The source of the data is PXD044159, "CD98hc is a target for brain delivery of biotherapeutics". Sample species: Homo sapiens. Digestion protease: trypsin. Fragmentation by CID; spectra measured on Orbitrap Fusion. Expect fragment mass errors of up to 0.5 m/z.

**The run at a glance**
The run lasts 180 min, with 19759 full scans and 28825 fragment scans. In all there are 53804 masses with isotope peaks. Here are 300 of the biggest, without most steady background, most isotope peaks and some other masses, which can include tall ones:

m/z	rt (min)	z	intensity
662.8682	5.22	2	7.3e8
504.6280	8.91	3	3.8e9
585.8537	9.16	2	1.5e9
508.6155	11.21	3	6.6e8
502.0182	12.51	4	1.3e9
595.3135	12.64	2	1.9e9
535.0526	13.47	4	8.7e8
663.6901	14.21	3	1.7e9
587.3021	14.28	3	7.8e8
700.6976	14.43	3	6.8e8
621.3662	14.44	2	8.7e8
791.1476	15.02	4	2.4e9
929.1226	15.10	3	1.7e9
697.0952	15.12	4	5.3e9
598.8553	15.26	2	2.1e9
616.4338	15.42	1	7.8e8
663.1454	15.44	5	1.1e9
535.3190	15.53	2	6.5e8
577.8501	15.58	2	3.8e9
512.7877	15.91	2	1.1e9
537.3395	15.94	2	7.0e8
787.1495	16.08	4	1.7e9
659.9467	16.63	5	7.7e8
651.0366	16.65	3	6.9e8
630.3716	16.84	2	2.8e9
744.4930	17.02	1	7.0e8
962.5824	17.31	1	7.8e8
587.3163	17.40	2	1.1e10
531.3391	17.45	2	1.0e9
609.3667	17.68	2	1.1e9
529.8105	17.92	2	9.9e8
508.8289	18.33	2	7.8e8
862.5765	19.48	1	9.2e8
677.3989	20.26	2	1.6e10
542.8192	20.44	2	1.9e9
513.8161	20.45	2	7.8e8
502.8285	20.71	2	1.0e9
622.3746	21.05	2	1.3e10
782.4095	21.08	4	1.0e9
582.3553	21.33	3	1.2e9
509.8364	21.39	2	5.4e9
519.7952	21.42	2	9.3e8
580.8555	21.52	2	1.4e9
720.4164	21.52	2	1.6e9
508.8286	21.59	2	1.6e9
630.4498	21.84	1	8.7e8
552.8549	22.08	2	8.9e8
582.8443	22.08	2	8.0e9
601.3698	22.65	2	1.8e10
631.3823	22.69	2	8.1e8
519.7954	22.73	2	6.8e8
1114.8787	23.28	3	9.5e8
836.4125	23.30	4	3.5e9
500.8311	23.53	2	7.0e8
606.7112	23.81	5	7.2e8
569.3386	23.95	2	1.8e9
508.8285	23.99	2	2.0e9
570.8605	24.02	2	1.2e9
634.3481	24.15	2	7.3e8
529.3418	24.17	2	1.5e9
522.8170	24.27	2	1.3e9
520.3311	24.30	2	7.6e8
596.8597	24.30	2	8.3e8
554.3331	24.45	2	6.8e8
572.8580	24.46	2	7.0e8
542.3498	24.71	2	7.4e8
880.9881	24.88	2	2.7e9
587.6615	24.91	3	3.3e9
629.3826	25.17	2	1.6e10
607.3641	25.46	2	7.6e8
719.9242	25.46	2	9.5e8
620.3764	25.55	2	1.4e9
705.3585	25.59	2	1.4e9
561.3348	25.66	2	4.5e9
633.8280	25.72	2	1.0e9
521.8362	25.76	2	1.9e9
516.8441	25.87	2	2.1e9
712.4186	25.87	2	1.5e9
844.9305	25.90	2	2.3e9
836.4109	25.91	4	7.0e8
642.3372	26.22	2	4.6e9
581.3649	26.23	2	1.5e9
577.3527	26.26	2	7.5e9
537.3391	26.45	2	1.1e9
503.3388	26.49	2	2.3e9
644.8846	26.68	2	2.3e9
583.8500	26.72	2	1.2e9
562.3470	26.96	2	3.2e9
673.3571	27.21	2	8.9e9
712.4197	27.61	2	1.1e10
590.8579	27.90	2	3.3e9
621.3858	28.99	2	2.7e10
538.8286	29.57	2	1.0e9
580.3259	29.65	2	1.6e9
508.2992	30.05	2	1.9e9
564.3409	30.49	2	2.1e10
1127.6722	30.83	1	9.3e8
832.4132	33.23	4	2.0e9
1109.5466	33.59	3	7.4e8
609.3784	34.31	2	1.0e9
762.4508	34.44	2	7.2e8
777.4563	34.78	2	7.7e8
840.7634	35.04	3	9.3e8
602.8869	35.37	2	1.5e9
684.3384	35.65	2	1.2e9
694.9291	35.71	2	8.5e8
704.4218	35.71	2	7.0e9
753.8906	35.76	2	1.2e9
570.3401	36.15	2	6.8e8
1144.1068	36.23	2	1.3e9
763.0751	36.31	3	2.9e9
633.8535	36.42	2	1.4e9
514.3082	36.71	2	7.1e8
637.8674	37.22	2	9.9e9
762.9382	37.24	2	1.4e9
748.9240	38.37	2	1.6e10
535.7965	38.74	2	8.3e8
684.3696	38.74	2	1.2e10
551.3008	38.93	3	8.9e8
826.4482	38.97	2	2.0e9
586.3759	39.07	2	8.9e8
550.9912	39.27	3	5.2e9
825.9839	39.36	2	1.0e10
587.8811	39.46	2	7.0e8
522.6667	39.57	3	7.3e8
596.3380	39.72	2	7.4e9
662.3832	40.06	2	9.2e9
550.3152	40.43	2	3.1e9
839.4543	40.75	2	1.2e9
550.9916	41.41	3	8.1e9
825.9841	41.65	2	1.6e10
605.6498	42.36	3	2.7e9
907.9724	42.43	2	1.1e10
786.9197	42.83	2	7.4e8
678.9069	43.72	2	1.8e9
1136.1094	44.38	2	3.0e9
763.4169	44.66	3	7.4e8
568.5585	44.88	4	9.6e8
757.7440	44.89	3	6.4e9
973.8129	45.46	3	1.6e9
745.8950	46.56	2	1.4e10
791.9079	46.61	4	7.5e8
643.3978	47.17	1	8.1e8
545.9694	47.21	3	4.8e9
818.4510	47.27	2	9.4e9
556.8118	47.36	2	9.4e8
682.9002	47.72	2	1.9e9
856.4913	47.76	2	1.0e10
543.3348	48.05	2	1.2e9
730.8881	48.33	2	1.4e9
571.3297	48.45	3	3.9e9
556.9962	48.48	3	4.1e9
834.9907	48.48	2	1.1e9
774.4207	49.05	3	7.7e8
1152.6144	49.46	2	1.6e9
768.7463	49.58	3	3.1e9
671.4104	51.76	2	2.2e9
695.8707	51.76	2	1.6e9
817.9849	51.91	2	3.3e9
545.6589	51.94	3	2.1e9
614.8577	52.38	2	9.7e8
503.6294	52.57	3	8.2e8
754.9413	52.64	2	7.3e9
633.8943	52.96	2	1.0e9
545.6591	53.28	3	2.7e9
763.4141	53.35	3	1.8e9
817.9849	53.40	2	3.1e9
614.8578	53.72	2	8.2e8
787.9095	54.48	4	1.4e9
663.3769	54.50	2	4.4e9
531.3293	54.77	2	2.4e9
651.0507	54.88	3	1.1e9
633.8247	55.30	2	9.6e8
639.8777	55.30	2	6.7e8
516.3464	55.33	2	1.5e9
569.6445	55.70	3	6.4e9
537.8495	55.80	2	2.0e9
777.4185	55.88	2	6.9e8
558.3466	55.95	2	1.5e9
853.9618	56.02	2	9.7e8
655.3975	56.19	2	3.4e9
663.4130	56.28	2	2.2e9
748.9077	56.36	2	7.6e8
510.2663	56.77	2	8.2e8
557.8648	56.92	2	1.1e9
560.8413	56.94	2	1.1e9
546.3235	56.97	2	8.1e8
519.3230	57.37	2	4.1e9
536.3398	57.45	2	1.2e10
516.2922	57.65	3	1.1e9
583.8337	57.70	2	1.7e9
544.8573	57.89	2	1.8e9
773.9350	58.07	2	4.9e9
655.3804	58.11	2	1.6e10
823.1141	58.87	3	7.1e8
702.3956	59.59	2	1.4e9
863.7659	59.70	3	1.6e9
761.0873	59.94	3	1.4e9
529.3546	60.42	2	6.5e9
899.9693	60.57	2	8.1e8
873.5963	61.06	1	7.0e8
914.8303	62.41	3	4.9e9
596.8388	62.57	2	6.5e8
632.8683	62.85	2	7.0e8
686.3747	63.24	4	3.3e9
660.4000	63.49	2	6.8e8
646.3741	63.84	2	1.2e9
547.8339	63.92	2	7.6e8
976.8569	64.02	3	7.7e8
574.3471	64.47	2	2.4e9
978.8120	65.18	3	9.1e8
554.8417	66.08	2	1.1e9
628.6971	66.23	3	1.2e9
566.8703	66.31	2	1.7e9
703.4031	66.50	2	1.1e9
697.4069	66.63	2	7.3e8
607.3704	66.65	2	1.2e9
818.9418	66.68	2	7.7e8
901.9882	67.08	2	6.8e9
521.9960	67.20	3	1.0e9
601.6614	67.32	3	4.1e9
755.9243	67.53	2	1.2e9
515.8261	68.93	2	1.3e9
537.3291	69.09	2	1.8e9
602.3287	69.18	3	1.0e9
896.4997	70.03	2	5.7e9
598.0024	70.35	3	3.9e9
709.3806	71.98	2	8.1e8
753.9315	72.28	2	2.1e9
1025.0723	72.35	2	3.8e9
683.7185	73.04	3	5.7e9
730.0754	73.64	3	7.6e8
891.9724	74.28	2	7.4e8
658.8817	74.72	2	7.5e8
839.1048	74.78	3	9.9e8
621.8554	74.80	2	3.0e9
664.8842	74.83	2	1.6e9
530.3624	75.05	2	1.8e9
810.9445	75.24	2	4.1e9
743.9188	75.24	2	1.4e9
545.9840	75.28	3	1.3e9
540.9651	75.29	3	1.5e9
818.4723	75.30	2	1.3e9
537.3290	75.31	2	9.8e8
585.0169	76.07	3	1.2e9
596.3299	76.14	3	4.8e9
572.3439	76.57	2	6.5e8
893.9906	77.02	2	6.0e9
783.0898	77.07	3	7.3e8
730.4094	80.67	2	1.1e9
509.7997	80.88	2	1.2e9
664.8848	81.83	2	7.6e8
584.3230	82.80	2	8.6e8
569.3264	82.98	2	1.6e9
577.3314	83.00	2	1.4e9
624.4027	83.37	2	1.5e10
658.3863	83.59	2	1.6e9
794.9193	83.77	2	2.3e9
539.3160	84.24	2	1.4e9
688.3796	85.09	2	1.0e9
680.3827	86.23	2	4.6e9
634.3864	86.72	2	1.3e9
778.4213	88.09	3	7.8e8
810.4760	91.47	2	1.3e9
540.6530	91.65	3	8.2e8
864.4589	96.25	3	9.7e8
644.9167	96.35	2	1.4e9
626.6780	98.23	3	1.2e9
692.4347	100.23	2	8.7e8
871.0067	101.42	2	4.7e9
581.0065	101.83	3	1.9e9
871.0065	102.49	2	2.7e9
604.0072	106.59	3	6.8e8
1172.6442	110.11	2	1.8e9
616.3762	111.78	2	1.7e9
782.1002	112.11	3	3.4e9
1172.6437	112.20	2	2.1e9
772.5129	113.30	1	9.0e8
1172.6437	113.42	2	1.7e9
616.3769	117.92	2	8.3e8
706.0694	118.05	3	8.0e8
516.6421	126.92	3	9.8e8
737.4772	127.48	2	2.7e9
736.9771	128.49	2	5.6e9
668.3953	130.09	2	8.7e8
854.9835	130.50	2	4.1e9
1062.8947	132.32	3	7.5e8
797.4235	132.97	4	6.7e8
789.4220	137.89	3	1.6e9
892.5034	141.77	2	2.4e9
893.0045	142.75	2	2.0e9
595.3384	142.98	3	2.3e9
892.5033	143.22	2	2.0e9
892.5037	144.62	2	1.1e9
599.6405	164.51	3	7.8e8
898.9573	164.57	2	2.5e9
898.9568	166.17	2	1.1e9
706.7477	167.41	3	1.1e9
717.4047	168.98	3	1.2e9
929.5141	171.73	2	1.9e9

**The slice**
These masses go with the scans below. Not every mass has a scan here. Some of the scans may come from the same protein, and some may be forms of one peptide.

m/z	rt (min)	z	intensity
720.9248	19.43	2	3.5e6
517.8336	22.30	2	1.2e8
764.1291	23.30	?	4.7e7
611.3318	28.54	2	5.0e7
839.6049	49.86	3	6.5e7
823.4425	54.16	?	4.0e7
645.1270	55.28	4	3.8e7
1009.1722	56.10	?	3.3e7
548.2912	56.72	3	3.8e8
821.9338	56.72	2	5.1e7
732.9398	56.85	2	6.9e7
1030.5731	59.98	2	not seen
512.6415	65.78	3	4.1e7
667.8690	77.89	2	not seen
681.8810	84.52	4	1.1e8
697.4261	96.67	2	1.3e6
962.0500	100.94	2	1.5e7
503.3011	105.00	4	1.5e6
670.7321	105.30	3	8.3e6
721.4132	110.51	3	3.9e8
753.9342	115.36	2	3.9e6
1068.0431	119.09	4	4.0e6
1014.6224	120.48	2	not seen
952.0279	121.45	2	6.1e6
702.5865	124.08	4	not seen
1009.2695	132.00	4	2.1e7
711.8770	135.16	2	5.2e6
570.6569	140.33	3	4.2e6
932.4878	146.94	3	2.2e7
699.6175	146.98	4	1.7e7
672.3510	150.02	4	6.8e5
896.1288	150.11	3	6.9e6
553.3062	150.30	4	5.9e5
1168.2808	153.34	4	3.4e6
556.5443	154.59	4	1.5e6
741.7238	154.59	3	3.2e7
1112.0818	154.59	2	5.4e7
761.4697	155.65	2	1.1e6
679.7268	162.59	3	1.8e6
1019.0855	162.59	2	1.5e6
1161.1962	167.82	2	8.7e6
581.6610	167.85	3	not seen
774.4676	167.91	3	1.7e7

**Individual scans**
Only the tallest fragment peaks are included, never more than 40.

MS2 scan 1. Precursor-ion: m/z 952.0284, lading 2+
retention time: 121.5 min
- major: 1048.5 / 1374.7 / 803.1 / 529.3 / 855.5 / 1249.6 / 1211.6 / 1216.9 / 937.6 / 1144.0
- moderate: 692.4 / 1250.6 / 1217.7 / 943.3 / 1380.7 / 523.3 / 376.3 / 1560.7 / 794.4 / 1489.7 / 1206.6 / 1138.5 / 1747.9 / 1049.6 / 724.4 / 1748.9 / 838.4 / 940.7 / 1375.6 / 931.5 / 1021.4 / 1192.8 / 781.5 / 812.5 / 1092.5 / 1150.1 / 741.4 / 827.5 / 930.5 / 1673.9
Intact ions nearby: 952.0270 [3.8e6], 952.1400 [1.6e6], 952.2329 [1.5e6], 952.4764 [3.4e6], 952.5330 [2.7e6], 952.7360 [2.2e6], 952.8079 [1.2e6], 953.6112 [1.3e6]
Peak labels: y1 = 376.3, y2 = 523.3, y4 = 724.4, y5 = 838.4, y7 = 1048.5, y8 = 1211.6, y9 = 1374.7, y10 = 1489.7, y11 = 1560.7, b3 = 529.3, b4 = 692.4, b5 = 855.5, b10 = 1380.7, b9-NH3 = 1249.6, a5 = 827.5, y7 iso1 = 1049.6, b9-NH3 iso1 = 1250.6, y9 iso1 = 1375.6
Rank 1: [TMT6plex]-LADYYPINSNFK[TMT6plex] (confidence 0.90)
From: Electrogenic sodium bicarbonate cotransporter 1 (SLC4A4, Q9Y6R1)

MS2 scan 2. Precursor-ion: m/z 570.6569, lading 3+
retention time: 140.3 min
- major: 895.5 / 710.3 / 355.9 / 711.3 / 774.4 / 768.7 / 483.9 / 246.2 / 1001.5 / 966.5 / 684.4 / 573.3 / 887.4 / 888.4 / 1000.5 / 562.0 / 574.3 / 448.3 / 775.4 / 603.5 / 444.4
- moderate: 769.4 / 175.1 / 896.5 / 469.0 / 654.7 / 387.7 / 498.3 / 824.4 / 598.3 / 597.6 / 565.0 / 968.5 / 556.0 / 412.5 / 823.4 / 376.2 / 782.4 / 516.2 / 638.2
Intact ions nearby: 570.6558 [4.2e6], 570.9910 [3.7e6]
Peak labels: y1 = 175.1, y4 = 516.2, y5 = 573.3, y6 = 710.3, y7 = 823.4, y7^2 = 412.5, y8^2 = 469.0, y12^2 = 684.4, b3 = 498.3, b5 = 774.4, b5^2 = 387.7, b6 = 887.4, b6^2 = 444.4, b7 = 1000.5, b10^2 = 654.7, b12^2 = 768.7, y6^2 or y9^3 = 355.9, b9^2 or y10-H2O^2 = 597.6, b5 iso1 = 775.4
Rank 1: [TMT6plex]-NPGFEIIHGLLDR (confidence 0.99)
From: Phenylalanine--tRNA ligase beta subunit (FARSB, Q9NSD9)

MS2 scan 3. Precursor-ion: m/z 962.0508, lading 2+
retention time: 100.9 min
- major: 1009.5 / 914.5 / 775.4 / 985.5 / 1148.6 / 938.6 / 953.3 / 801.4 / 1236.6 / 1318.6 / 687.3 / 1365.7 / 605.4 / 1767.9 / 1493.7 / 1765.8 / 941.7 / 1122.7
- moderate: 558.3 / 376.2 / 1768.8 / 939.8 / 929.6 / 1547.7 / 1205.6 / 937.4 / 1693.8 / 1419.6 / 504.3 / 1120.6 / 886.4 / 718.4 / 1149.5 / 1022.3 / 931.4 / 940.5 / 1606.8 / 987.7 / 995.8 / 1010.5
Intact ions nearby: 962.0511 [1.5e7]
Peak labels: y1 = 376.2, y2 = 504.3, y3 = 605.4, y4 = 718.4, y5 = 775.4, y6 = 938.6, y7 = 1009.5, y8 = 1122.7, y9 = 1236.6, y10 = 1365.7, y11 = 1493.7, y12 = 1606.8, b3 = 558.3, b4 = 687.3, b5 = 801.4, b6 = 914.5, b7 = 985.5, b8 = 1148.6, b9 = 1205.6, b10 = 1318.6, b11 = 1419.6, b12 = 1547.7, a6 = 886.4, a8 = 1120.6, p-H2O^2 = 953.3, y7 iso1 = 1010.5, b8 iso1 = 1149.5
Rank 1: [TMT6plex]-SLQENIAYGLTQK[TMT6plex] (confidence 0.99)
From: Antigen peptide transporter 1 (TAP1, Q03518)

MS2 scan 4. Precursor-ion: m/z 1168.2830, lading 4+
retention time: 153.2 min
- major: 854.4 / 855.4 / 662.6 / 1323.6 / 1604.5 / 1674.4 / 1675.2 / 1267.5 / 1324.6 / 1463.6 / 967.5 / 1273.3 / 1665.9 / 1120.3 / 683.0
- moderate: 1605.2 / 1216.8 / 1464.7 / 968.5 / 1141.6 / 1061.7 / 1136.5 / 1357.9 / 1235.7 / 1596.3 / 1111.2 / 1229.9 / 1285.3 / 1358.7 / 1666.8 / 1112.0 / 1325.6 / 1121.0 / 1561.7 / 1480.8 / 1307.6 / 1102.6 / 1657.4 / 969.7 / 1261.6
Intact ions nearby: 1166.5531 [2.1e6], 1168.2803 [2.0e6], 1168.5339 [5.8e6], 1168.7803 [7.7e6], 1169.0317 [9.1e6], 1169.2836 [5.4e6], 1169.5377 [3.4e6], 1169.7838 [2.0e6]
Peak labels: y7 = 854.4, y8 = 967.5, y11 = 1323.6, y11^2 = 662.6, y22^2 = 1216.8, y29^2 = 1604.5, b7 = 1136.5, b9 = 1307.6, b10^2 = 683.0, b11 = 1463.6, b21^2 = 1285.3, b29^2 = 1674.4, y27^2 or b25^2 = 1480.8, y7 iso1 = 855.4, y8 iso1 = 968.5, y11 iso1 = 1324.6, b11 iso1 = 1464.7
Rank 1: [TMT6plex]-QMLC[Carbamidomethyl]TC[Carbamidomethyl]LGNGVSC[Carbamidomethyl]QETAVTQTYGGNSNGEPC[Carbamidomethyl]VLPFTYNGR (confidence 0.90)
From: Fibronectin (FN1, P02751)

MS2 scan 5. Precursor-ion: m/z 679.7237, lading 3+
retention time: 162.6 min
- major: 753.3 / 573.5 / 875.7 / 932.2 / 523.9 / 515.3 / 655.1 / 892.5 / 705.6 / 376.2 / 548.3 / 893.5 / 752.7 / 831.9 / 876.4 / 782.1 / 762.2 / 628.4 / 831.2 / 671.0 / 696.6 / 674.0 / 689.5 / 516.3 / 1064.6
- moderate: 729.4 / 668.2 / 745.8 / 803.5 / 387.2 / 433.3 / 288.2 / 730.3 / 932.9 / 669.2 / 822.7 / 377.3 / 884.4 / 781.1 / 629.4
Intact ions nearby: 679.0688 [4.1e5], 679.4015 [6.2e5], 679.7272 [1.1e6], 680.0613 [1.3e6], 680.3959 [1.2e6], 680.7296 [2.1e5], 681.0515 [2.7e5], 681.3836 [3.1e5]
Peak labels: y2 = 288.2, y3 = 387.2, y4 = 515.3, y5 = 628.4, y6 = 729.4, y7 = 892.5, y15^2 = 876.4, b8^2 = 523.9, b9^2 = 573.5, b10^2 = 655.1, b11^2 = 705.6, b12^2 = 762.2, b14^2 = 875.7, b15^2 = 932.2, b11-H2O^2 = 696.6, p-H2O^3 = 674.0, y5 iso1 = 629.4
Rank 1: [TMT6plex]-GLTPGVEYVYTIQVLR (confidence 0.99)
From: Fibronectin (FN1, P02751)

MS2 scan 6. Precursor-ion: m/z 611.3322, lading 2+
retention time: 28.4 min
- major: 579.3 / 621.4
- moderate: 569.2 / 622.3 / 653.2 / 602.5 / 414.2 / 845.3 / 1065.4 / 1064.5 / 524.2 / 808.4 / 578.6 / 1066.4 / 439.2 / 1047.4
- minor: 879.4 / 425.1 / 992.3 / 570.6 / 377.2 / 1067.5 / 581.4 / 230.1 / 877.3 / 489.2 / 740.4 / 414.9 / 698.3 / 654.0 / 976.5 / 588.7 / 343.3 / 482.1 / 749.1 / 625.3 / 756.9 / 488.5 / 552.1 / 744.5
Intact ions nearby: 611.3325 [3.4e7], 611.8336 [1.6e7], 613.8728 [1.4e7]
Peak labels: y5 = 569.2, y6 = 698.3, y7 = 845.3, b1 = 377.2, b2 = 524.2, b3 = 653.2, b4 = 740.4, b5 = 877.3, b6 = 976.5, b7 = 1047.4, y7-H2O^2 = 414.2, a3 = 625.3, p-H2O^2 = 602.5, b3 iso1 = 654.0
Rank 1: [TMT6plex]-FFESHVAR (confidence 0.99)
From: Stromal cell-derived factor 1 (CXCL12, P48061)

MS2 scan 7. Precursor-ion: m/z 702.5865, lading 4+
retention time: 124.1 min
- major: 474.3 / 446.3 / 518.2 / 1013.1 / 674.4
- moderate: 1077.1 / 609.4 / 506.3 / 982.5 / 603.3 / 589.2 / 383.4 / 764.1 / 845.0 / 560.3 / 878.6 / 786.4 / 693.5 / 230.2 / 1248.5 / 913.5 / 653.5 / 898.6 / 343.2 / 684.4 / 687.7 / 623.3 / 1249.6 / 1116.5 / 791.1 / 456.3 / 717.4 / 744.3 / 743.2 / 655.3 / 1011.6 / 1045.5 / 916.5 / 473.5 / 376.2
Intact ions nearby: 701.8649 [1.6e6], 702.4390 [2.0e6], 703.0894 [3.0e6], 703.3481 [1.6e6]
Peak labels: y4 = 518.2, y5 = 655.3, y11^2 = 687.7, y13^2 = 845.0, y14^2 = 913.5, y14^3 = 609.4, b3 = 623.3, b4 = 786.4, b6 = 982.5, b7^2 = 560.3, b8^2 = 653.5, b9^2 = 717.4, b10^2 = 791.1, b14^2 = 1013.1, b15^2 = 1077.1, b16^3 = 764.1, b19^3 = 878.6, b2-H2O or y8^2 = 506.3, y7 or b12^2 = 898.6
Rank 1: [TMT6plex]-MYVYPVHWQFSELDQHPMDR (confidence 0.99)
From: SPARC-like protein 1 (SPARCL1, Q14515)

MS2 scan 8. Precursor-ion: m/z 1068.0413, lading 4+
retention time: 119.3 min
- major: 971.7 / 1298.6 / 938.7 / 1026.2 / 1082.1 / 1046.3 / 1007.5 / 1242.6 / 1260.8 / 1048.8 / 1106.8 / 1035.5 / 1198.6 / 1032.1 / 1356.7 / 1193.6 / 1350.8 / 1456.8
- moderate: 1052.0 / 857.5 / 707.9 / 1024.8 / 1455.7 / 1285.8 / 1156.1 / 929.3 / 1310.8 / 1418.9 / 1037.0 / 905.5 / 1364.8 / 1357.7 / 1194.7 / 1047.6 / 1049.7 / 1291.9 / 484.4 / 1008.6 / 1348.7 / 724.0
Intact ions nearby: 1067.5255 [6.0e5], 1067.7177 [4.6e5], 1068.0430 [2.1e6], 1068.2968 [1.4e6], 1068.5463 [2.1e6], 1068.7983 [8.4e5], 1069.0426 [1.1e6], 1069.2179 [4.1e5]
Peak labels: y6 = 1007.5, y8 = 1193.6, y9 = 1356.7, y10 = 1455.7, b11^2 = 724.0, b21^2 = 1285.8, b21^3 = 857.5, b23^3 = 905.5, b24^3 = 938.7, b25^2 = 1456.8, b25^3 = 971.7, b26^3 = 1026.2, b31^3 = 1198.6, b33^3 = 1298.6, b23-H2O^2 = 1348.7, b29^3 or y7 = 1106.8, y18^2 or b30^3 = 1156.1, y6 iso1 = 1008.6, y8 iso1 = 1194.7
Rank 1: [TMT6plex]-AAVYQPQPHPQPPPYGHC[Carbamidomethyl]VTDSGVVYSVGM[Oxidation]QWLK[TMT6plex] via the M+1 peak (confidence 0.85)
From: Fibronectin (FN1, P02751)

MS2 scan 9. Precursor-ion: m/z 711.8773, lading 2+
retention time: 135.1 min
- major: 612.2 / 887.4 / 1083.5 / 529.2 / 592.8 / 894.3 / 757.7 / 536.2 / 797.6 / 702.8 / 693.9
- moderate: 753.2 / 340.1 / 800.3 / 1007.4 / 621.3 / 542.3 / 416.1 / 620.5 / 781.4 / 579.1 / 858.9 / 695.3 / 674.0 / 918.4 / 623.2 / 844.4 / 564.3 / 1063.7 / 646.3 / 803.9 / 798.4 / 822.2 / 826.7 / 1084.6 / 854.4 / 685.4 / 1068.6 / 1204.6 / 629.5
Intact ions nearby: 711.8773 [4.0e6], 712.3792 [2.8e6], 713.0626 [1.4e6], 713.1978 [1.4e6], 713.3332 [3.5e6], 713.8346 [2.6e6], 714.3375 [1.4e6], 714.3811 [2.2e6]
Peak labels: y3 = 340.1, y5 = 536.2, y6 = 623.2, y9 = 894.3, y10 = 1007.4, b1 = 416.1, b2 = 529.2, b5 = 800.3, b6 = 887.4, b8 = 1083.5, b4-H2O = 695.3, a4 = 685.4, p-H2O^2 = 702.8, b8 iso1 = 1084.6
Rank 1: [TMT6plex]-WLPSSSPVTGY (confidence 0.99)
From: Fibronectin (FN1, P02751)

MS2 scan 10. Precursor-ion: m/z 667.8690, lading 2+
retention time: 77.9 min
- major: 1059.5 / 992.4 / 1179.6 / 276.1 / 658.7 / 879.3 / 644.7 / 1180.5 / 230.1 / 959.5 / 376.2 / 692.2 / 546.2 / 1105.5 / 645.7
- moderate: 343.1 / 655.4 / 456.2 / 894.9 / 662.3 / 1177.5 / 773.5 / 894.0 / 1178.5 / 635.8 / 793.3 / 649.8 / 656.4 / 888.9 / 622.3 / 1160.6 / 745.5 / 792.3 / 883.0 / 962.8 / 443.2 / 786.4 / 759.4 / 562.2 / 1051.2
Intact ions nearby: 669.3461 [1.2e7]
Peak labels: y2 = 276.1, y6 = 662.3, y8 = 879.3, y9 = 992.4, b1 = 343.1, b2 = 456.2, b5 = 786.4, b8 = 1059.5, b9 = 1160.6, b4-H2O = 655.4, p-H2O^2 = 658.7
Rank 1: [TMT6plex]-LLGC[Carbamidomethyl]LGSETR (confidence 0.99)
From: Antigen peptide transporter 1 (TAP1, Q03518)

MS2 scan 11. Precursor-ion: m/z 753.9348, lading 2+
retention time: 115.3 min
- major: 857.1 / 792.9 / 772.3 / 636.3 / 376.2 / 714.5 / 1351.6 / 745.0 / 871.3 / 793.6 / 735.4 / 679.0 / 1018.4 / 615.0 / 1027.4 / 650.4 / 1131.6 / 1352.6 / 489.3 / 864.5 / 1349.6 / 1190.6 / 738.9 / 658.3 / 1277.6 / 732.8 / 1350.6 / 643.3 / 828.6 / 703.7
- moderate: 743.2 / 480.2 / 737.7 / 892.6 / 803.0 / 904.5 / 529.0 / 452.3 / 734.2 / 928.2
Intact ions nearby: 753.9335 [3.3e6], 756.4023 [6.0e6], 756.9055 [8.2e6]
Peak labels: y1 = 376.2, y2 = 489.3, y3 = 636.3, y4 = 735.4, y5 = 864.5, y6 = 1027.4, y7 = 1190.6, b2 = 480.2, b3 = 643.3, b4 = 772.3, b5 = 871.3, b6 = 1018.4, b7 = 1131.6, a2 = 452.3, p-H2O^2 = 745.0
Rank 1: [TMT6plex]-SYYEVFLK[TMT6plex] (confidence 0.99)
From: Calcium-dependent secretion activator 1 (CADPS, Q9ULU8) (or a close relative)

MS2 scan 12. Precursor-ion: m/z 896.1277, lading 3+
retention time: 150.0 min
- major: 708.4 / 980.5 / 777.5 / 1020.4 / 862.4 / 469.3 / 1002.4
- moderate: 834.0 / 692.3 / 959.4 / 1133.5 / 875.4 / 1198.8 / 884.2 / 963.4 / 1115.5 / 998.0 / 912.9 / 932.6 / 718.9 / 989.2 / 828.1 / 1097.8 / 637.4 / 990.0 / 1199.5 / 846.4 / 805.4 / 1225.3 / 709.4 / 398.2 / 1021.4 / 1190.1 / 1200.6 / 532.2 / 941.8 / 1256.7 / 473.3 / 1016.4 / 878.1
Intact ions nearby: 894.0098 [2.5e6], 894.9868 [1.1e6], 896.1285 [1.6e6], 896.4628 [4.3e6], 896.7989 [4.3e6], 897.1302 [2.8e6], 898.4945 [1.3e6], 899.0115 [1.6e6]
Peak labels: y4 = 532.2, y5 = 692.3, y6 = 805.4, y7 = 862.4, y8 = 963.4, y9 = 1020.4, y10 = 1133.5, b2 = 398.2, b3 = 469.3, b5 = 637.4, b6 = 708.4, b15^2 = 777.5, b16^2 = 834.0, b18^2 = 912.9, b20^2 = 998.0, b23^2 = 1199.5, b24^2 = 1256.7, y9-H2O = 1002.4, y10-H2O = 1115.5, y20-H2O^2 = 1016.4, b14-H2O^2 = 718.9, b20-H2O^2 = 989.2, b23-H2O^2 = 1190.1, b19-H2O^2 or y18-H2O^2 = 932.6, b19^2 or y18^2 = 941.8, b6 iso1 = 709.4, y9 iso1 = 1021.4
Rank 1: [TMT6plex]-PAAPAAPPFSSSSGVLGTGLC[Carbamidomethyl]ELDR (confidence 0.90)
From: Transforming growth factor beta-1-induced transcript 1 protein (TGFB1I1, O43294)

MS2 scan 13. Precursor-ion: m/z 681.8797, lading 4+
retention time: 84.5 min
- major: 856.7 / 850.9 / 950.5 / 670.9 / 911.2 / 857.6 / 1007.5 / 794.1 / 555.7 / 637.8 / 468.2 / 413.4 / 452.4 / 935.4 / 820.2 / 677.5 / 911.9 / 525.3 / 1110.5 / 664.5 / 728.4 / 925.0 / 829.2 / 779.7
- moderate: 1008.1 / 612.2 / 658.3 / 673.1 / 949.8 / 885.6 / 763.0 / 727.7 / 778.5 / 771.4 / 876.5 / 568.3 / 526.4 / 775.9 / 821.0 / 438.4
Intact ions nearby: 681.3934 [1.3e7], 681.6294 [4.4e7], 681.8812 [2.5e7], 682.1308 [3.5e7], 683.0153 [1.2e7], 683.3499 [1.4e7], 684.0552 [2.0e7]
Peak labels: y4 = 525.3, y5 = 612.2, y7^2 = 413.4, y14^2 = 763.0, y17^2 = 911.2, y22^3 = 794.1, b6^2 = 452.4, b12^2 = 728.4, b13^2 = 778.5, b14^2 = 829.2, b17^2 = 1007.5, b15-H2O^2 = 876.5, b15^2 or b6-H2O = 885.6
Rank 1: [TMT6plex]-DTLTSRPAQGVVTTLENVSPPRR via the M+1 peak (confidence 0.80)
From: Fibronectin (FN1, P02751), if the peptide is right

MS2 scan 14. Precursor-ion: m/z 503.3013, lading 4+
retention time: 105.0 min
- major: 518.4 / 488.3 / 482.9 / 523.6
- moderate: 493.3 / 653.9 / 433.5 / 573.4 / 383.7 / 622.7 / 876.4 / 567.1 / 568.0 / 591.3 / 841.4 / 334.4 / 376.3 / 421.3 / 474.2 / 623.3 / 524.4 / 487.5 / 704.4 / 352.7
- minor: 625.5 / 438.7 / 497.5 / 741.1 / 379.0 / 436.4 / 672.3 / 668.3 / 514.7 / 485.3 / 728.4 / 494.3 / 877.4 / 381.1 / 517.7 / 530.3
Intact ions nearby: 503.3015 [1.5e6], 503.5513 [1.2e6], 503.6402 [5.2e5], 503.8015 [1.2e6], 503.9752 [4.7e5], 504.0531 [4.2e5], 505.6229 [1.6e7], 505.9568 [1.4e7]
Peak labels: y1 = 376.3, y3 = 530.3, y5^2 = 383.7, y7^2 = 482.9, y8^2 = 518.4, y10^2 = 625.5, y11^2 = 653.9, b3 = 591.3, b4 = 704.4, b6 = 876.4, b7^2 = 488.3, b8^2 = 523.6, b9^2 = 573.4, b10^2 = 622.7, b11^2 = 672.3, b12^2 = 741.1, y6^2 or y2 = 433.5, b6 iso1 = 877.4
Rank 1: [TMT6plex]-TPYLGDVAVVVHPGK[TMT6plex] (confidence 0.99)
From: Dihydropyrimidinase-related protein 5 (DPYSL5, Q9BPU6)

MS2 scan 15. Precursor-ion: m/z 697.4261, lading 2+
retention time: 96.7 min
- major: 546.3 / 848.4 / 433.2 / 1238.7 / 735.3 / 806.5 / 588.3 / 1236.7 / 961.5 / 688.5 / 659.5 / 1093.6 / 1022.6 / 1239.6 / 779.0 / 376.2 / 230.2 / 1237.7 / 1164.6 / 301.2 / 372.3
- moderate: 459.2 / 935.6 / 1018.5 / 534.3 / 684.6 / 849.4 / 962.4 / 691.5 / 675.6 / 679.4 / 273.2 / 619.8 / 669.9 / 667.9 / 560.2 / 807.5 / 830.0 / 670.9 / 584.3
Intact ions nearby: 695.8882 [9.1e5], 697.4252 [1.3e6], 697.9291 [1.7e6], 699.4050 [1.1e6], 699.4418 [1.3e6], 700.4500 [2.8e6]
Peak labels: y1 = 376.2, y2 = 433.2, y3 = 546.3, y4 = 659.5, y5 = 806.5, y6 = 935.6, y7 = 1022.6, y8 = 1093.6, b1 = 301.2, b2 = 372.3, b3 = 459.2, b4 = 588.3, b5 = 735.3, b6 = 848.4, b7 = 961.5, b8 = 1018.5, a1 = 273.2, p-H2O^2 = 688.5, y5 iso1 = 807.5, b6 iso1 = 849.4, b7 iso1 = 962.4
Rank 1: [TMT6plex]-AASEFILGK[TMT6plex] (confidence 0.99)
From: Protein mono-ADP-ribosyltransferase PARP9 (PARP9, Q8IXQ6)

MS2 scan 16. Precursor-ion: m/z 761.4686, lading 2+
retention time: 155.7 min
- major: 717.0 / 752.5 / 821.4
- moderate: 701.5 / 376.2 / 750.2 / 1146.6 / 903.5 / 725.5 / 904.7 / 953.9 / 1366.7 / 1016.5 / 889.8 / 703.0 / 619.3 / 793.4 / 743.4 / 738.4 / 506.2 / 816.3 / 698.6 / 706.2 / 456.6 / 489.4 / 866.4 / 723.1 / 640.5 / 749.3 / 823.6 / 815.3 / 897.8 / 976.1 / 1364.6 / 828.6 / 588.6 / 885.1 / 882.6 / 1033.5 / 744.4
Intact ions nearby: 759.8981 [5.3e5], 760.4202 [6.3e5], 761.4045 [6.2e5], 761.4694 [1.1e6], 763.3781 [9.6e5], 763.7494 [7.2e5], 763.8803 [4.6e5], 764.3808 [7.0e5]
Peak labels: y1 = 376.2, y2 = 489.4, y4 = 701.5, y5 = 816.3, y6 = 903.5, y7 = 1016.5, b2 = 506.2, b3 = 619.3, b5 = 821.4, b7 = 1033.5, b8 = 1146.6, a5 = 793.4, p-H2O^2 = 752.5
Rank 1: [TMT6plex]-FEISDIVIK[TMT6plex] (confidence 0.99)
From: Phenylalanine--tRNA ligase beta subunit (FARSB, Q9NSD9)

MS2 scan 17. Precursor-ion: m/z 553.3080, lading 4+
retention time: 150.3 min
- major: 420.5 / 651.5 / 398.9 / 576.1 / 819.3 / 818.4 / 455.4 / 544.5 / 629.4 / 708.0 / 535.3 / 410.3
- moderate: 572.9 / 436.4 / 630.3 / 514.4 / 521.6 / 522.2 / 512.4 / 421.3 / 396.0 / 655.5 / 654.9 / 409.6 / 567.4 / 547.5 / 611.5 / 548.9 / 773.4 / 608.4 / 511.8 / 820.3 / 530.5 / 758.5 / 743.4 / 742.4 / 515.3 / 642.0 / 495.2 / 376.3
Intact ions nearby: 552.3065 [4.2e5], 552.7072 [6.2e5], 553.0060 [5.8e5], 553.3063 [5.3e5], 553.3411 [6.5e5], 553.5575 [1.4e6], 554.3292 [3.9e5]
Peak labels: y1 = 376.3, y4^2 = 398.9, y5^2 = 455.4, y7^2 = 576.1, y8^2 = 611.5, y9^2 = 654.9, b4 = 773.4, b9^2 = 651.5, b10^2 = 708.0, p-H2O^4 = 548.9
Rank 1: [TMT6plex]-LWDEESAQLLPHWK[TMT6plex] (confidence 0.99)
From: Protein phosphatase Slingshot homolog 3 (SSH3, Q8TE77)

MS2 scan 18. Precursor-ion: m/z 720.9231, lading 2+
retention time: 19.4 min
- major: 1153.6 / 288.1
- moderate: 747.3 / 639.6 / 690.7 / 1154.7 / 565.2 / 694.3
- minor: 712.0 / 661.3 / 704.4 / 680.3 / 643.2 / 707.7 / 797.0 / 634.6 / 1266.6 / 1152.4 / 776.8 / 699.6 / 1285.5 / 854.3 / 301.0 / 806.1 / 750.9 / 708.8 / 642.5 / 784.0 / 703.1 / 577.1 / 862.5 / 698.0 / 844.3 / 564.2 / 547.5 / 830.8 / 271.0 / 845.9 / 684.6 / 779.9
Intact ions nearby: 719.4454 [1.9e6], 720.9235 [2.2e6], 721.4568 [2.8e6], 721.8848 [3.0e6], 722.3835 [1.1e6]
Peak labels: y2 = 288.1, y6 = 694.3, b2 = 747.3, b6 = 1153.6, b7 = 1266.6, p-H2O^2 = 712.0, b6 iso1 = 1154.7
Rank 1: [TMT6plex]-C[Carbamidomethyl]K[TMT6plex]PPPDIR (confidence 0.85)
From: C4b-binding protein alpha chain (C4BPA, P04003)

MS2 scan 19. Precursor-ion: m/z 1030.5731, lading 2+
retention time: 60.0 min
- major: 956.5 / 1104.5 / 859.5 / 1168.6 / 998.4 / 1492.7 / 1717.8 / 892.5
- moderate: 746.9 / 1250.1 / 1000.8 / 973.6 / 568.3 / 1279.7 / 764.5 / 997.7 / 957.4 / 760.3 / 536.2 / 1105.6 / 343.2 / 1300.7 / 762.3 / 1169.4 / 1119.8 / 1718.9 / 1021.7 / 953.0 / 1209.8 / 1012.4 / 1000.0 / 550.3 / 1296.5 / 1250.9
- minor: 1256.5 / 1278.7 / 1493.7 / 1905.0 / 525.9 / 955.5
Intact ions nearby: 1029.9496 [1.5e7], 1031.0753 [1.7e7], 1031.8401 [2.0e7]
Peak labels: y2 = 536.2, y4 = 760.3, y5 = 859.5, y6 = 956.5, y8 = 1168.6, y9 = 1296.5, y11 = 1492.7, y11^2 = 746.9, y13 = 1717.8, b1 = 343.2, b3 = 568.3, b5 = 764.5, b6 = 892.5, b8 = 1104.5, b10 = 1300.7, y9-H2O = 1278.7, y9-NH3 = 1279.7, b3-H2O = 550.3, p-H2O^2 = 1021.7, y6 iso1 = 957.4, b8 iso1 = 1105.6, y8 iso1 = 1169.4, y11 iso1 = 1493.7, y13 iso1 = 1718.9
Rank 1: [TMT6plex]-LPQPVQPDPVSHC[Carbamidomethyl]K[TMT6plex] (confidence 0.99)
From: Integrin beta-1 (ITGB1, P05556)

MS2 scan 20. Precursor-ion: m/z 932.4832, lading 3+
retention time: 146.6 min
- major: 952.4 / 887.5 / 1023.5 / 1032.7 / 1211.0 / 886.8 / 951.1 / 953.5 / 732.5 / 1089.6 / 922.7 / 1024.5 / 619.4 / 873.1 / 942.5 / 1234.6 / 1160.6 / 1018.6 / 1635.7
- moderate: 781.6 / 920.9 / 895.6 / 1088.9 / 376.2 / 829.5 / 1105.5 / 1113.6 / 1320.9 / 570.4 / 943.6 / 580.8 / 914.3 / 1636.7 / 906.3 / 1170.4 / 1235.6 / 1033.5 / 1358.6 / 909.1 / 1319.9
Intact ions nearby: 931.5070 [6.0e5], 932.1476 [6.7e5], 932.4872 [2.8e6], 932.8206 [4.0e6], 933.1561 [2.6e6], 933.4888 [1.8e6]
Peak labels: y1 = 376.2, y3 = 619.4, y4 = 732.5, y5 = 895.6, y6 = 952.4, y7 = 1023.5, y8 = 1160.6, y8^2 = 580.8, y12^2 = 781.6, y17^2 = 1113.6, y18^2 = 1170.4, b3 = 570.4, b5 = 829.5, b6 = 942.5, b7 = 1105.5, b8 = 1234.6, b12 = 1635.7, b13^2 = 886.8, b14^2 = 922.7, b15^2 = 951.1, b16^2 = 1032.7, b17^2 = 1088.9, b19^2 = 1211.0, y10-H2O = 1358.6, b6 iso1 = 943.6, y6 iso1 = 953.5, y7 iso1 = 1024.5, b8 iso1 = 1235.6, b12 iso1 = 1636.7
Rank 1: [TMT6plex]-NILMQLYEANSEHAGYLNEK[TMT6plex] (confidence 0.99)
From: SPARC-like protein 1 (SPARCL1, Q14515)

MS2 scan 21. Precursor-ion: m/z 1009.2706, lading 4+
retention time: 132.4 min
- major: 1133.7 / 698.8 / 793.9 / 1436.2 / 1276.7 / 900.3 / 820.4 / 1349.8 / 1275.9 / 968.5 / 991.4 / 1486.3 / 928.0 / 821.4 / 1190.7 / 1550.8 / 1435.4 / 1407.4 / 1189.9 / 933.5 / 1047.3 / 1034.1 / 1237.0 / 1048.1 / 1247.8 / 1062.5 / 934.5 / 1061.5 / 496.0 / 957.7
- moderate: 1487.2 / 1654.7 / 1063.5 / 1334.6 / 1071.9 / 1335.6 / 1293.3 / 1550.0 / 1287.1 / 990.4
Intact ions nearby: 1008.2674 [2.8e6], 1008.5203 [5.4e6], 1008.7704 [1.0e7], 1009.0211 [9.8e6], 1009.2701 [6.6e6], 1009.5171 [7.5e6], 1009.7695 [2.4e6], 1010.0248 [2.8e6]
Peak labels: no ion series assigned
Rank 1: not identified

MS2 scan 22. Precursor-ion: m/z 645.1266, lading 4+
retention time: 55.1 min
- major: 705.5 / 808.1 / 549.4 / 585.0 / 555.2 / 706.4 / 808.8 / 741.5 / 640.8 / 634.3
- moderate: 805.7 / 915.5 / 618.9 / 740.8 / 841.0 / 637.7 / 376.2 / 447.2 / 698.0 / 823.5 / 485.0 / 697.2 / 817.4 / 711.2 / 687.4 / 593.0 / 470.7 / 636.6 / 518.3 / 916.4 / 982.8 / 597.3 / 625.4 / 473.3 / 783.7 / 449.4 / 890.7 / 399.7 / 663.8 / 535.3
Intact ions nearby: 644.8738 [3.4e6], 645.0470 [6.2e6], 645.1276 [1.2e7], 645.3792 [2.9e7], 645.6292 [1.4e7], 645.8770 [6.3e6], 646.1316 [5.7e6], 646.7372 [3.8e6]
Peak labels: y1 = 376.2, y2 = 447.2, y3 = 518.3, y8 = 915.5, y10^2 = 593.0, y12^2 = 705.5, y12^3 = 470.7, y14^2 = 805.7, y15^2 = 841.0, y16^2 = 890.7, y18^2 = 982.8, b5^2 = 399.7, b6^2 = 449.4, b7^2 = 485.0, b8^2 = 549.4, b9^2 = 585.0, b13^3 = 555.2, b17^3 = 663.8, b3-NH3 = 597.3, b11^2 or y12-NH3^2 = 697.2, b4 or b19^3 = 711.2, p-H2O^4 = 640.8, y8 iso1 = 916.4
Rank 1: [TMT6plex]-ERVPSVAEAPQLRPAGTAAAK[TMT6plex] (confidence 0.99)
From: KN motif and ankyrin repeat domain-containing protein 2 (KANK2, Q63ZY3)

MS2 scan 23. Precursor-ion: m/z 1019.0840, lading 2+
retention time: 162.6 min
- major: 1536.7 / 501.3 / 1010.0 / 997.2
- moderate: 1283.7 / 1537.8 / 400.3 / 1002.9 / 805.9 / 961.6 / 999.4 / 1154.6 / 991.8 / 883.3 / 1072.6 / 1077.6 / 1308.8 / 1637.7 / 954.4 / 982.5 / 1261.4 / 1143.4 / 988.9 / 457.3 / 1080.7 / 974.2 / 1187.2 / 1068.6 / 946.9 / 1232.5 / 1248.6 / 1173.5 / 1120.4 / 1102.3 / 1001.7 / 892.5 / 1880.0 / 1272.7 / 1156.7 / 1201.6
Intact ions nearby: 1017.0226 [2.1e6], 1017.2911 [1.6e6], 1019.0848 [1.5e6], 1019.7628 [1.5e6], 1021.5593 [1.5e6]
Peak labels: y7 = 892.5, y8 = 991.8, y9 = 1154.6, y10 = 1283.7, y13 = 1536.7, y14 = 1637.7, b2 = 400.3, b3 = 501.3, b7 = 883.3, b10 = 1308.8, p-H2O^2 = 1010.0, y13 iso1 = 1537.8
Rank 1: [TMT6plex]-GLTPGVEYVYTIQVLR (confidence 0.90)
From: Fibronectin (FN1, P02751)

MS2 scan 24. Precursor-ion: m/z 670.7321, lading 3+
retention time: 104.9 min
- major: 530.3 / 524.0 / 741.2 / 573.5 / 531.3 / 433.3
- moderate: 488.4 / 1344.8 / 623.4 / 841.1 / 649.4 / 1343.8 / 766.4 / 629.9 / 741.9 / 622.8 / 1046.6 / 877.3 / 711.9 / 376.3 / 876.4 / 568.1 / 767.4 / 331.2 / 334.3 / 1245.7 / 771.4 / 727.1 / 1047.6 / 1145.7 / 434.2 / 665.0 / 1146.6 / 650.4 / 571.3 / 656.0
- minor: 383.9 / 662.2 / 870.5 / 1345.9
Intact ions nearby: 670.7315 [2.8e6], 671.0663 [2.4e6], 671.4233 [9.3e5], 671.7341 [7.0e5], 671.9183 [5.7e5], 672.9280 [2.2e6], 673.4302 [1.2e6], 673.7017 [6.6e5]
The same neutral mass as scan 14, in a different charge state and at about the same time. Shared peaks include scan 14's b7^2, b8^2, b9^2, b10^2, b12^2, y1, y3 and y5^2.
Peak labels: y1 = 376.3, y2 = 433.3, y3 = 530.3, y4^2 = 334.3, y5 = 766.4, y5^2 = 383.9, y9^2 = 568.1, b1 = 331.2, b6 = 876.4, b7^2 = 488.4, b8 = 1046.6, b8^2 = 524.0, b9 = 1145.7, b9^2 = 573.5, b10^2 = 622.8, b11 = 1343.8, b12^2 = 741.2, y4-H2O = 649.4, p-H2O^3 = 665.0, y2 iso1 = 434.2, y3 iso1 = 531.3, b8 iso1 = 1047.6
Rank 1: [TMT6plex]-TPYLGDVAVVVHPGK[TMT6plex] (confidence 0.99)
From: Dihydropyrimidinase-related protein 5 (DPYSL5, Q9BPU6)

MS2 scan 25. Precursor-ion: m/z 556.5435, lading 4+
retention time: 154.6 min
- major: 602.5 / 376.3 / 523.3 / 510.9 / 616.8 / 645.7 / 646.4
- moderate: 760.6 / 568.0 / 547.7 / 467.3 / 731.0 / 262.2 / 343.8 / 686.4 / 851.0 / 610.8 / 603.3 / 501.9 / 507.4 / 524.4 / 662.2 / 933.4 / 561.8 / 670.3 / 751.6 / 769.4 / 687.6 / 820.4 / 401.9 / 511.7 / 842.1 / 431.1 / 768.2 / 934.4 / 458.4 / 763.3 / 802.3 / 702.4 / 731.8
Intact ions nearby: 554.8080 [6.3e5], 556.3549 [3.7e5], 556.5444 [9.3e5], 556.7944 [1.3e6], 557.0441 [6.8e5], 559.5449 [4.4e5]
Peak labels: y1 = 376.3, y2 = 523.3, y2^2 = 262.2, y3 = 686.4, y3^2 = 343.8, y8^2 = 602.5, y9^2 = 645.7, y10^2 = 702.4, y11^2 = 731.0, b6 = 662.2, b7 = 763.3, b8 = 820.4, b9 = 933.4, b9^2 = 467.3, b10^2 = 510.9, b15^2 = 769.4, b16^2 = 851.0, b8-H2O = 802.3, b9-H2O^2 = 458.4, b10-H2O^2 = 501.9, b15-H2O^2 = 760.6, b16-H2O^2 = 842.1, y2 iso1 = 524.4, y3 iso1 = 687.6, b9 iso1 = 934.4
Rank 1: NTFAEVTGLSPGVTYYFK[TMT6plex] (confidence 0.90)
From: Fibronectin (FN1, P02751)

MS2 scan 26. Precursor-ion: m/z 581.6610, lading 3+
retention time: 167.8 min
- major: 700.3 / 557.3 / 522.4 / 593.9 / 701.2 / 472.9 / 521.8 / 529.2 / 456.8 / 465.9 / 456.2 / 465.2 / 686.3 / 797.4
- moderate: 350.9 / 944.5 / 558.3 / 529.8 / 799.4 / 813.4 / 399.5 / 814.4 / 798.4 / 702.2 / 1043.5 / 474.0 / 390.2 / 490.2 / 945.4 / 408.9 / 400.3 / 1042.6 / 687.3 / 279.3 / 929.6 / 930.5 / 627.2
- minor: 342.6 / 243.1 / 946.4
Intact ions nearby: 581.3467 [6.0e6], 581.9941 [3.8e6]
Peak labels: y5 = 557.3, y5^2 = 279.3, y6 = 686.3, y7 = 799.4, y11^2 = 627.2, b2 = 490.2, b4^2 = 342.6, b5 = 797.4, b6 = 944.5, b6^2 = 472.9, b7^2 = 529.2, b8^2 = 593.9, y9-NH3 = 1042.6, y5 iso1 = 558.3, y6 iso1 = 687.3, b5 iso1 = 798.4, b6 iso1 = 945.4
Rank 1: [TMT6plex]-M[Oxidation]LPPLFLEPGDLR (confidence 0.85); alternatively [TMT6plex]-MLP[Oxidation]PLFLEPGDLR (confidence 0.05); alternatively [TMT6plex]-MLPP[Oxidation]LFLEPGDLR (confidence 0.05)
From: Cytochrome c oxidase subunit 2 (MT-CO2, P00403)

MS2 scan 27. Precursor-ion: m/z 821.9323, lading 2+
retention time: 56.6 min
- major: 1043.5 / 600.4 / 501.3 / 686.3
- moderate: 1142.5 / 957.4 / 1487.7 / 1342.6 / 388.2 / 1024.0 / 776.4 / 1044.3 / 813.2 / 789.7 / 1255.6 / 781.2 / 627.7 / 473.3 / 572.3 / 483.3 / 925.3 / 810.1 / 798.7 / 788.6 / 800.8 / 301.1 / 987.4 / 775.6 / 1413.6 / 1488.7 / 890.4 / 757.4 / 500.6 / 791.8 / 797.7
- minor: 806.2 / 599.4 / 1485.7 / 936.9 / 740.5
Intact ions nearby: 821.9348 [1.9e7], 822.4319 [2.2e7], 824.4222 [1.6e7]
Peak labels: y5 = 686.3, y8 = 1043.5, y9 = 1142.5, y10 = 1255.6, y11 = 1342.6, b1 = 301.1, b2 = 388.2, b3 = 501.3, b4 = 600.4, b7 = 957.4, b9^2 = 627.7, b3-H2O = 483.3, a3 = 473.3, a4 = 572.3, p-H2O^2 = 813.2, y8 iso1 = 1044.3
Rank 1: [TMT6plex]-ASLVPMEHC[Carbamidomethyl]ITR (confidence 0.99)
From: SPARC-like protein 1 (SPARCL1, Q14515)

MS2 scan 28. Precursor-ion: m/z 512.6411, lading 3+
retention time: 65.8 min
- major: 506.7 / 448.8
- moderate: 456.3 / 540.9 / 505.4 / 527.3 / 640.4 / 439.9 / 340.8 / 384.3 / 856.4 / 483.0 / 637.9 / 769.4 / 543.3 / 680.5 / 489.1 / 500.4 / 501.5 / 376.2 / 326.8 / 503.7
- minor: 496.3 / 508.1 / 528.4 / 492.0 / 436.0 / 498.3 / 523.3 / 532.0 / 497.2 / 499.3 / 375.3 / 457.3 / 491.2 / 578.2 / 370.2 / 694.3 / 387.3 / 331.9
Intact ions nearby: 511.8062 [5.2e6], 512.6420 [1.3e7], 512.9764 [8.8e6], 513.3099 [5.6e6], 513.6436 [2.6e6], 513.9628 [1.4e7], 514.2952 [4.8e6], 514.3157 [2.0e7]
Peak labels: y4 = 456.3, y5 = 527.3, y6 = 640.4, y7 = 769.4, y8 = 856.4, b3 = 543.3, b4 = 680.5, b4^2 = 340.8, b5^2 = 384.3, b6^2 = 448.8, b7^2 = 505.4, b8^2 = 540.9, b11^3 = 483.0, b6-H2O^2 = 439.9, p-H2O^3 = 506.7, y4 iso1 = 457.3, y5 iso1 = 528.4
Rank 1: [TMT6plex]-VLTHSELAPLRA (confidence 0.99)
From: SPARC-like protein 1 (SPARCL1, Q14515)

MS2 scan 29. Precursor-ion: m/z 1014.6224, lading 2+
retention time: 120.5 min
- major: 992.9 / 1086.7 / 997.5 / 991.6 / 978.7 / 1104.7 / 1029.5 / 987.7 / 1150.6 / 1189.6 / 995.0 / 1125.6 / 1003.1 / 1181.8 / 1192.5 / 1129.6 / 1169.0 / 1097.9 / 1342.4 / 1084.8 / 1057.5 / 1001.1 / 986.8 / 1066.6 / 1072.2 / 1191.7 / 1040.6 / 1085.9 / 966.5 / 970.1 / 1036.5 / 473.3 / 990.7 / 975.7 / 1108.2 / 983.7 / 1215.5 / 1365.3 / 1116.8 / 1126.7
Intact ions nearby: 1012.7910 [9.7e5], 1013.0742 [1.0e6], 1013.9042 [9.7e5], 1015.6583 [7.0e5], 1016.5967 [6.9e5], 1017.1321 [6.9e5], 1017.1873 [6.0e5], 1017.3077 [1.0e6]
Peak labels: no ion series assigned
Rank 1: unknown

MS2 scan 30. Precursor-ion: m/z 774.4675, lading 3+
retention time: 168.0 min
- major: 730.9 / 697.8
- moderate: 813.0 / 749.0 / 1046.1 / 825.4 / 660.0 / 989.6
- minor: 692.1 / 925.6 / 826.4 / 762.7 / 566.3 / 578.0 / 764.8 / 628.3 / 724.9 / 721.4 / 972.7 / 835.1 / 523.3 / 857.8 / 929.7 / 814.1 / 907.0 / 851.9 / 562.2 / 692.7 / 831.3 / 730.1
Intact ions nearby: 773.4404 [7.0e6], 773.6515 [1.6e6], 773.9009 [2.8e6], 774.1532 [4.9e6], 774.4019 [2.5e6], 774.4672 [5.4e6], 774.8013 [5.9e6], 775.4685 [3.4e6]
Peak labels: y7 = 825.4, b6^2 = 578.0, b9^2 = 749.0, b10^2 = 813.0, b12^2 = 925.6, b13^2 = 989.6, b14^2 = 1046.1, y6 or b14^3 = 697.8, y7 iso1 = 826.4
Rank 1: [TMT6plex]-LK[TMT6plex]PEDITQIQPQQLVL (confidence 0.99)
From: Integrin beta-1 (ITGB1, P05556)

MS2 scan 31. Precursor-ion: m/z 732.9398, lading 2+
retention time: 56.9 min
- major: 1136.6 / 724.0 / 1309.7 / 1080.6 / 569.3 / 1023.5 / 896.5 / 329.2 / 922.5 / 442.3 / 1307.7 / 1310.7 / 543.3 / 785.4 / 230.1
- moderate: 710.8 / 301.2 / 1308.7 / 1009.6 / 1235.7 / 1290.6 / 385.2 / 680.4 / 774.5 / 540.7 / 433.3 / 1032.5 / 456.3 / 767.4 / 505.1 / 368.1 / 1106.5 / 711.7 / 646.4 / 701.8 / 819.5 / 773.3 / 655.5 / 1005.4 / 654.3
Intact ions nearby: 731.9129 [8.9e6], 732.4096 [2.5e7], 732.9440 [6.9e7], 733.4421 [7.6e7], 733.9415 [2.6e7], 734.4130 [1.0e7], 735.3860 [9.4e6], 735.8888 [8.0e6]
Relative to scan 28, the neutral mass is about 71.04 Da lighter. Recurring here: that scan's b3, b4 and b8^2. Moved by the same mass: that scan's y4 to 385.2 (y3 here), y5 to 456.3 (y4 here), y6 to 569.3 (y5 here), y8 to 785.4 (y7 here).
Peak labels: y3 = 385.2, y4 = 456.3, y5 = 569.3, y7 = 785.4, y8 = 922.5, y9 = 1023.5, y10 = 1136.6, b1 = 329.2, b2 = 442.3, b3 = 543.3, b4 = 680.4, b5 = 767.4, b6 = 896.5, b7 = 1009.6, b8 = 1080.6, b8^2 = 540.7, b10 = 1290.6, y3-NH3 = 368.1, y9-H2O = 1005.4, a1 = 301.2, p-H2O^2 = 724.0
Rank 1: [TMT6plex]-VLTHSELAPLR (confidence 0.99)
From: SPARC-like protein 1 (SPARCL1, Q14515)

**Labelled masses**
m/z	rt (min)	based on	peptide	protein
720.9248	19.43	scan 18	[TMT6plex]-C[Carbamidomethyl]K[TMT6plex]PPPDIR	C4BPA
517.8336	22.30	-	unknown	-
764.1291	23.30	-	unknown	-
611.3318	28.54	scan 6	[TMT6plex]-FFESHVAR	CXCL12
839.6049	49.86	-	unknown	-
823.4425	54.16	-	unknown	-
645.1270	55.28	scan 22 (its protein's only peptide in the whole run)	[TMT6plex]-ERVPSVAEAPQLRPAGTAAAK[TMT6plex]	KANK2 (rests on one peptide)
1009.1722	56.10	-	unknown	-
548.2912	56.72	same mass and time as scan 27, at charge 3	[TMT6plex]-ASLVPMEHC[Carbamidomethyl]ITR	SPARCL1
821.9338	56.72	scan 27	[TMT6plex]-ASLVPMEHC[Carbamidomethyl]ITR	SPARCL1
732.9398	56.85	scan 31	[TMT6plex]-VLTHSELAPLR	SPARCL1
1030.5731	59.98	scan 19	[TMT6plex]-LPQPVQPDPVSHC[Carbamidomethyl]K[TMT6plex]	ITGB1
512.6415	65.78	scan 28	[TMT6plex]-VLTHSELAPLRA	SPARCL1
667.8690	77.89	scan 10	[TMT6plex]-LLGC[Carbamidomethyl]LGSETR	TAP1
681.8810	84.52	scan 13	[TMT6plex]-DTLTSRPAQGVVTTLENVSPPRR via the M+1 peak (uncertain)	FN1, if the peptide is right
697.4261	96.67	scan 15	[TMT6plex]-AASEFILGK[TMT6plex]	PARP9
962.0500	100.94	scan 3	[TMT6plex]-SLQENIAYGLTQK[TMT6plex]	TAP1
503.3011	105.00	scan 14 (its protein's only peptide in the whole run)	[TMT6plex]-TPYLGDVAVVVHPGK[TMT6plex]	DPYSL5 (rests on one peptide)
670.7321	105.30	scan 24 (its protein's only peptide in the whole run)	[TMT6plex]-TPYLGDVAVVVHPGK[TMT6plex]	DPYSL5 (rests on one peptide)
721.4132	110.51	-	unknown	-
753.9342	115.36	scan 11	[TMT6plex]-SYYEVFLK[TMT6plex]	CADPS (or a close relative)
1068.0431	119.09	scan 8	[TMT6plex]-AAVYQPQPHPQPPPYGHC[Carbamidomethyl]VTDSGVVYSVGM[Oxidation]QWLK[TMT6plex] via the M+1 peak	FN1
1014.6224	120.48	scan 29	unknown	-
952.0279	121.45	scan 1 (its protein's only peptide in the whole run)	[TMT6plex]-LADYYPINSNFK[TMT6plex]	SLC4A4 (rests on one peptide)
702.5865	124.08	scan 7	[TMT6plex]-MYVYPVHWQFSELDQHPMDR	SPARCL1
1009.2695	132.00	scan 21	unknown	-
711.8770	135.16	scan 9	[TMT6plex]-WLPSSSPVTGY	FN1
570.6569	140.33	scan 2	[TMT6plex]-NPGFEIIHGLLDR	FARSB
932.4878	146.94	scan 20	[TMT6plex]-NILMQLYEANSEHAGYLNEK[TMT6plex]	SPARCL1
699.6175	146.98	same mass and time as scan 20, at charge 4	[TMT6plex]-NILMQLYEANSEHAGYLNEK[TMT6plex]	SPARCL1
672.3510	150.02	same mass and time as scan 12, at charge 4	[TMT6plex]-PAAPAAPPFSSSSGVLGTGLC[Carbamidomethyl]ELDR	TGFB1I1
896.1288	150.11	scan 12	[TMT6plex]-PAAPAAPPFSSSSGVLGTGLC[Carbamidomethyl]ELDR	TGFB1I1
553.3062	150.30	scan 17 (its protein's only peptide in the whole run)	[TMT6plex]-LWDEESAQLLPHWK[TMT6plex]	SSH3 (rests on one peptide)
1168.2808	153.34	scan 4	[TMT6plex]-QMLC[Carbamidomethyl]TC[Carbamidomethyl]LGNGVSC[Carbamidomethyl]QETAVTQTYGGNSNGEPC[Carbamidomethyl]VLPFTYNGR	FN1
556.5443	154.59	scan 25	NTFAEVTGLSPGVTYYFK[TMT6plex]	FN1
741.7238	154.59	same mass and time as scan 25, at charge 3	NTFAEVTGLSPGVTYYFK[TMT6plex]	FN1
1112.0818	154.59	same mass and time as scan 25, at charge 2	NTFAEVTGLSPGVTYYFK[TMT6plex]	FN1
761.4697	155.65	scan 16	[TMT6plex]-FEISDIVIK[TMT6plex]	FARSB
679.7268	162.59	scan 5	[TMT6plex]-GLTPGVEYVYTIQVLR	FN1
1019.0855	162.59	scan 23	[TMT6plex]-GLTPGVEYVYTIQVLR	FN1
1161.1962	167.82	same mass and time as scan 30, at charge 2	[TMT6plex]-LK[TMT6plex]PEDITQIQPQQLVL	ITGB1
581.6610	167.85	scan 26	[TMT6plex]-M[Oxidation]LPPLFLEPGDLR (site uncertain)	MT-CO2
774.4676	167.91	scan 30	[TMT6plex]-LK[TMT6plex]PEDITQIQPQQLVL	ITGB1

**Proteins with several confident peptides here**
- Scans 2 and 16: 2 peptides of Phenylalanine--tRNA ligase beta subunit (FARSB, Q9NSD9). These scans cover residues 475-483 and 505-517 of its 589 residues.
- Scans 3 and 10: 2 peptides of Antigen peptide transporter 1 (TAP1, Q03518). These scans cover residues 176-185 and 594-606 of its 748 residues.
- Scans 4, 5, 8, 9, 23 and 25: 5 peptides of Fibronectin (FN1, P02751). These scans cover residues 291-324, 330-369, 959-976, 1142-1157 and 1653-1663 of its 2477 residues. Scan 13 may belong here too.
- Scans 7, 20, 27, 28 and 31: 5 peptides of SPARC-like protein 1 (SPARCL1, Q14515). These scans cover residues 533-552 and 587-629 of its 664 residues.
- Scans 19 and 30: 2 peptides of Integrin beta-1 (ITGB1, P05556). These scans cover residues 106-121 and 679-692 of its 798 residues.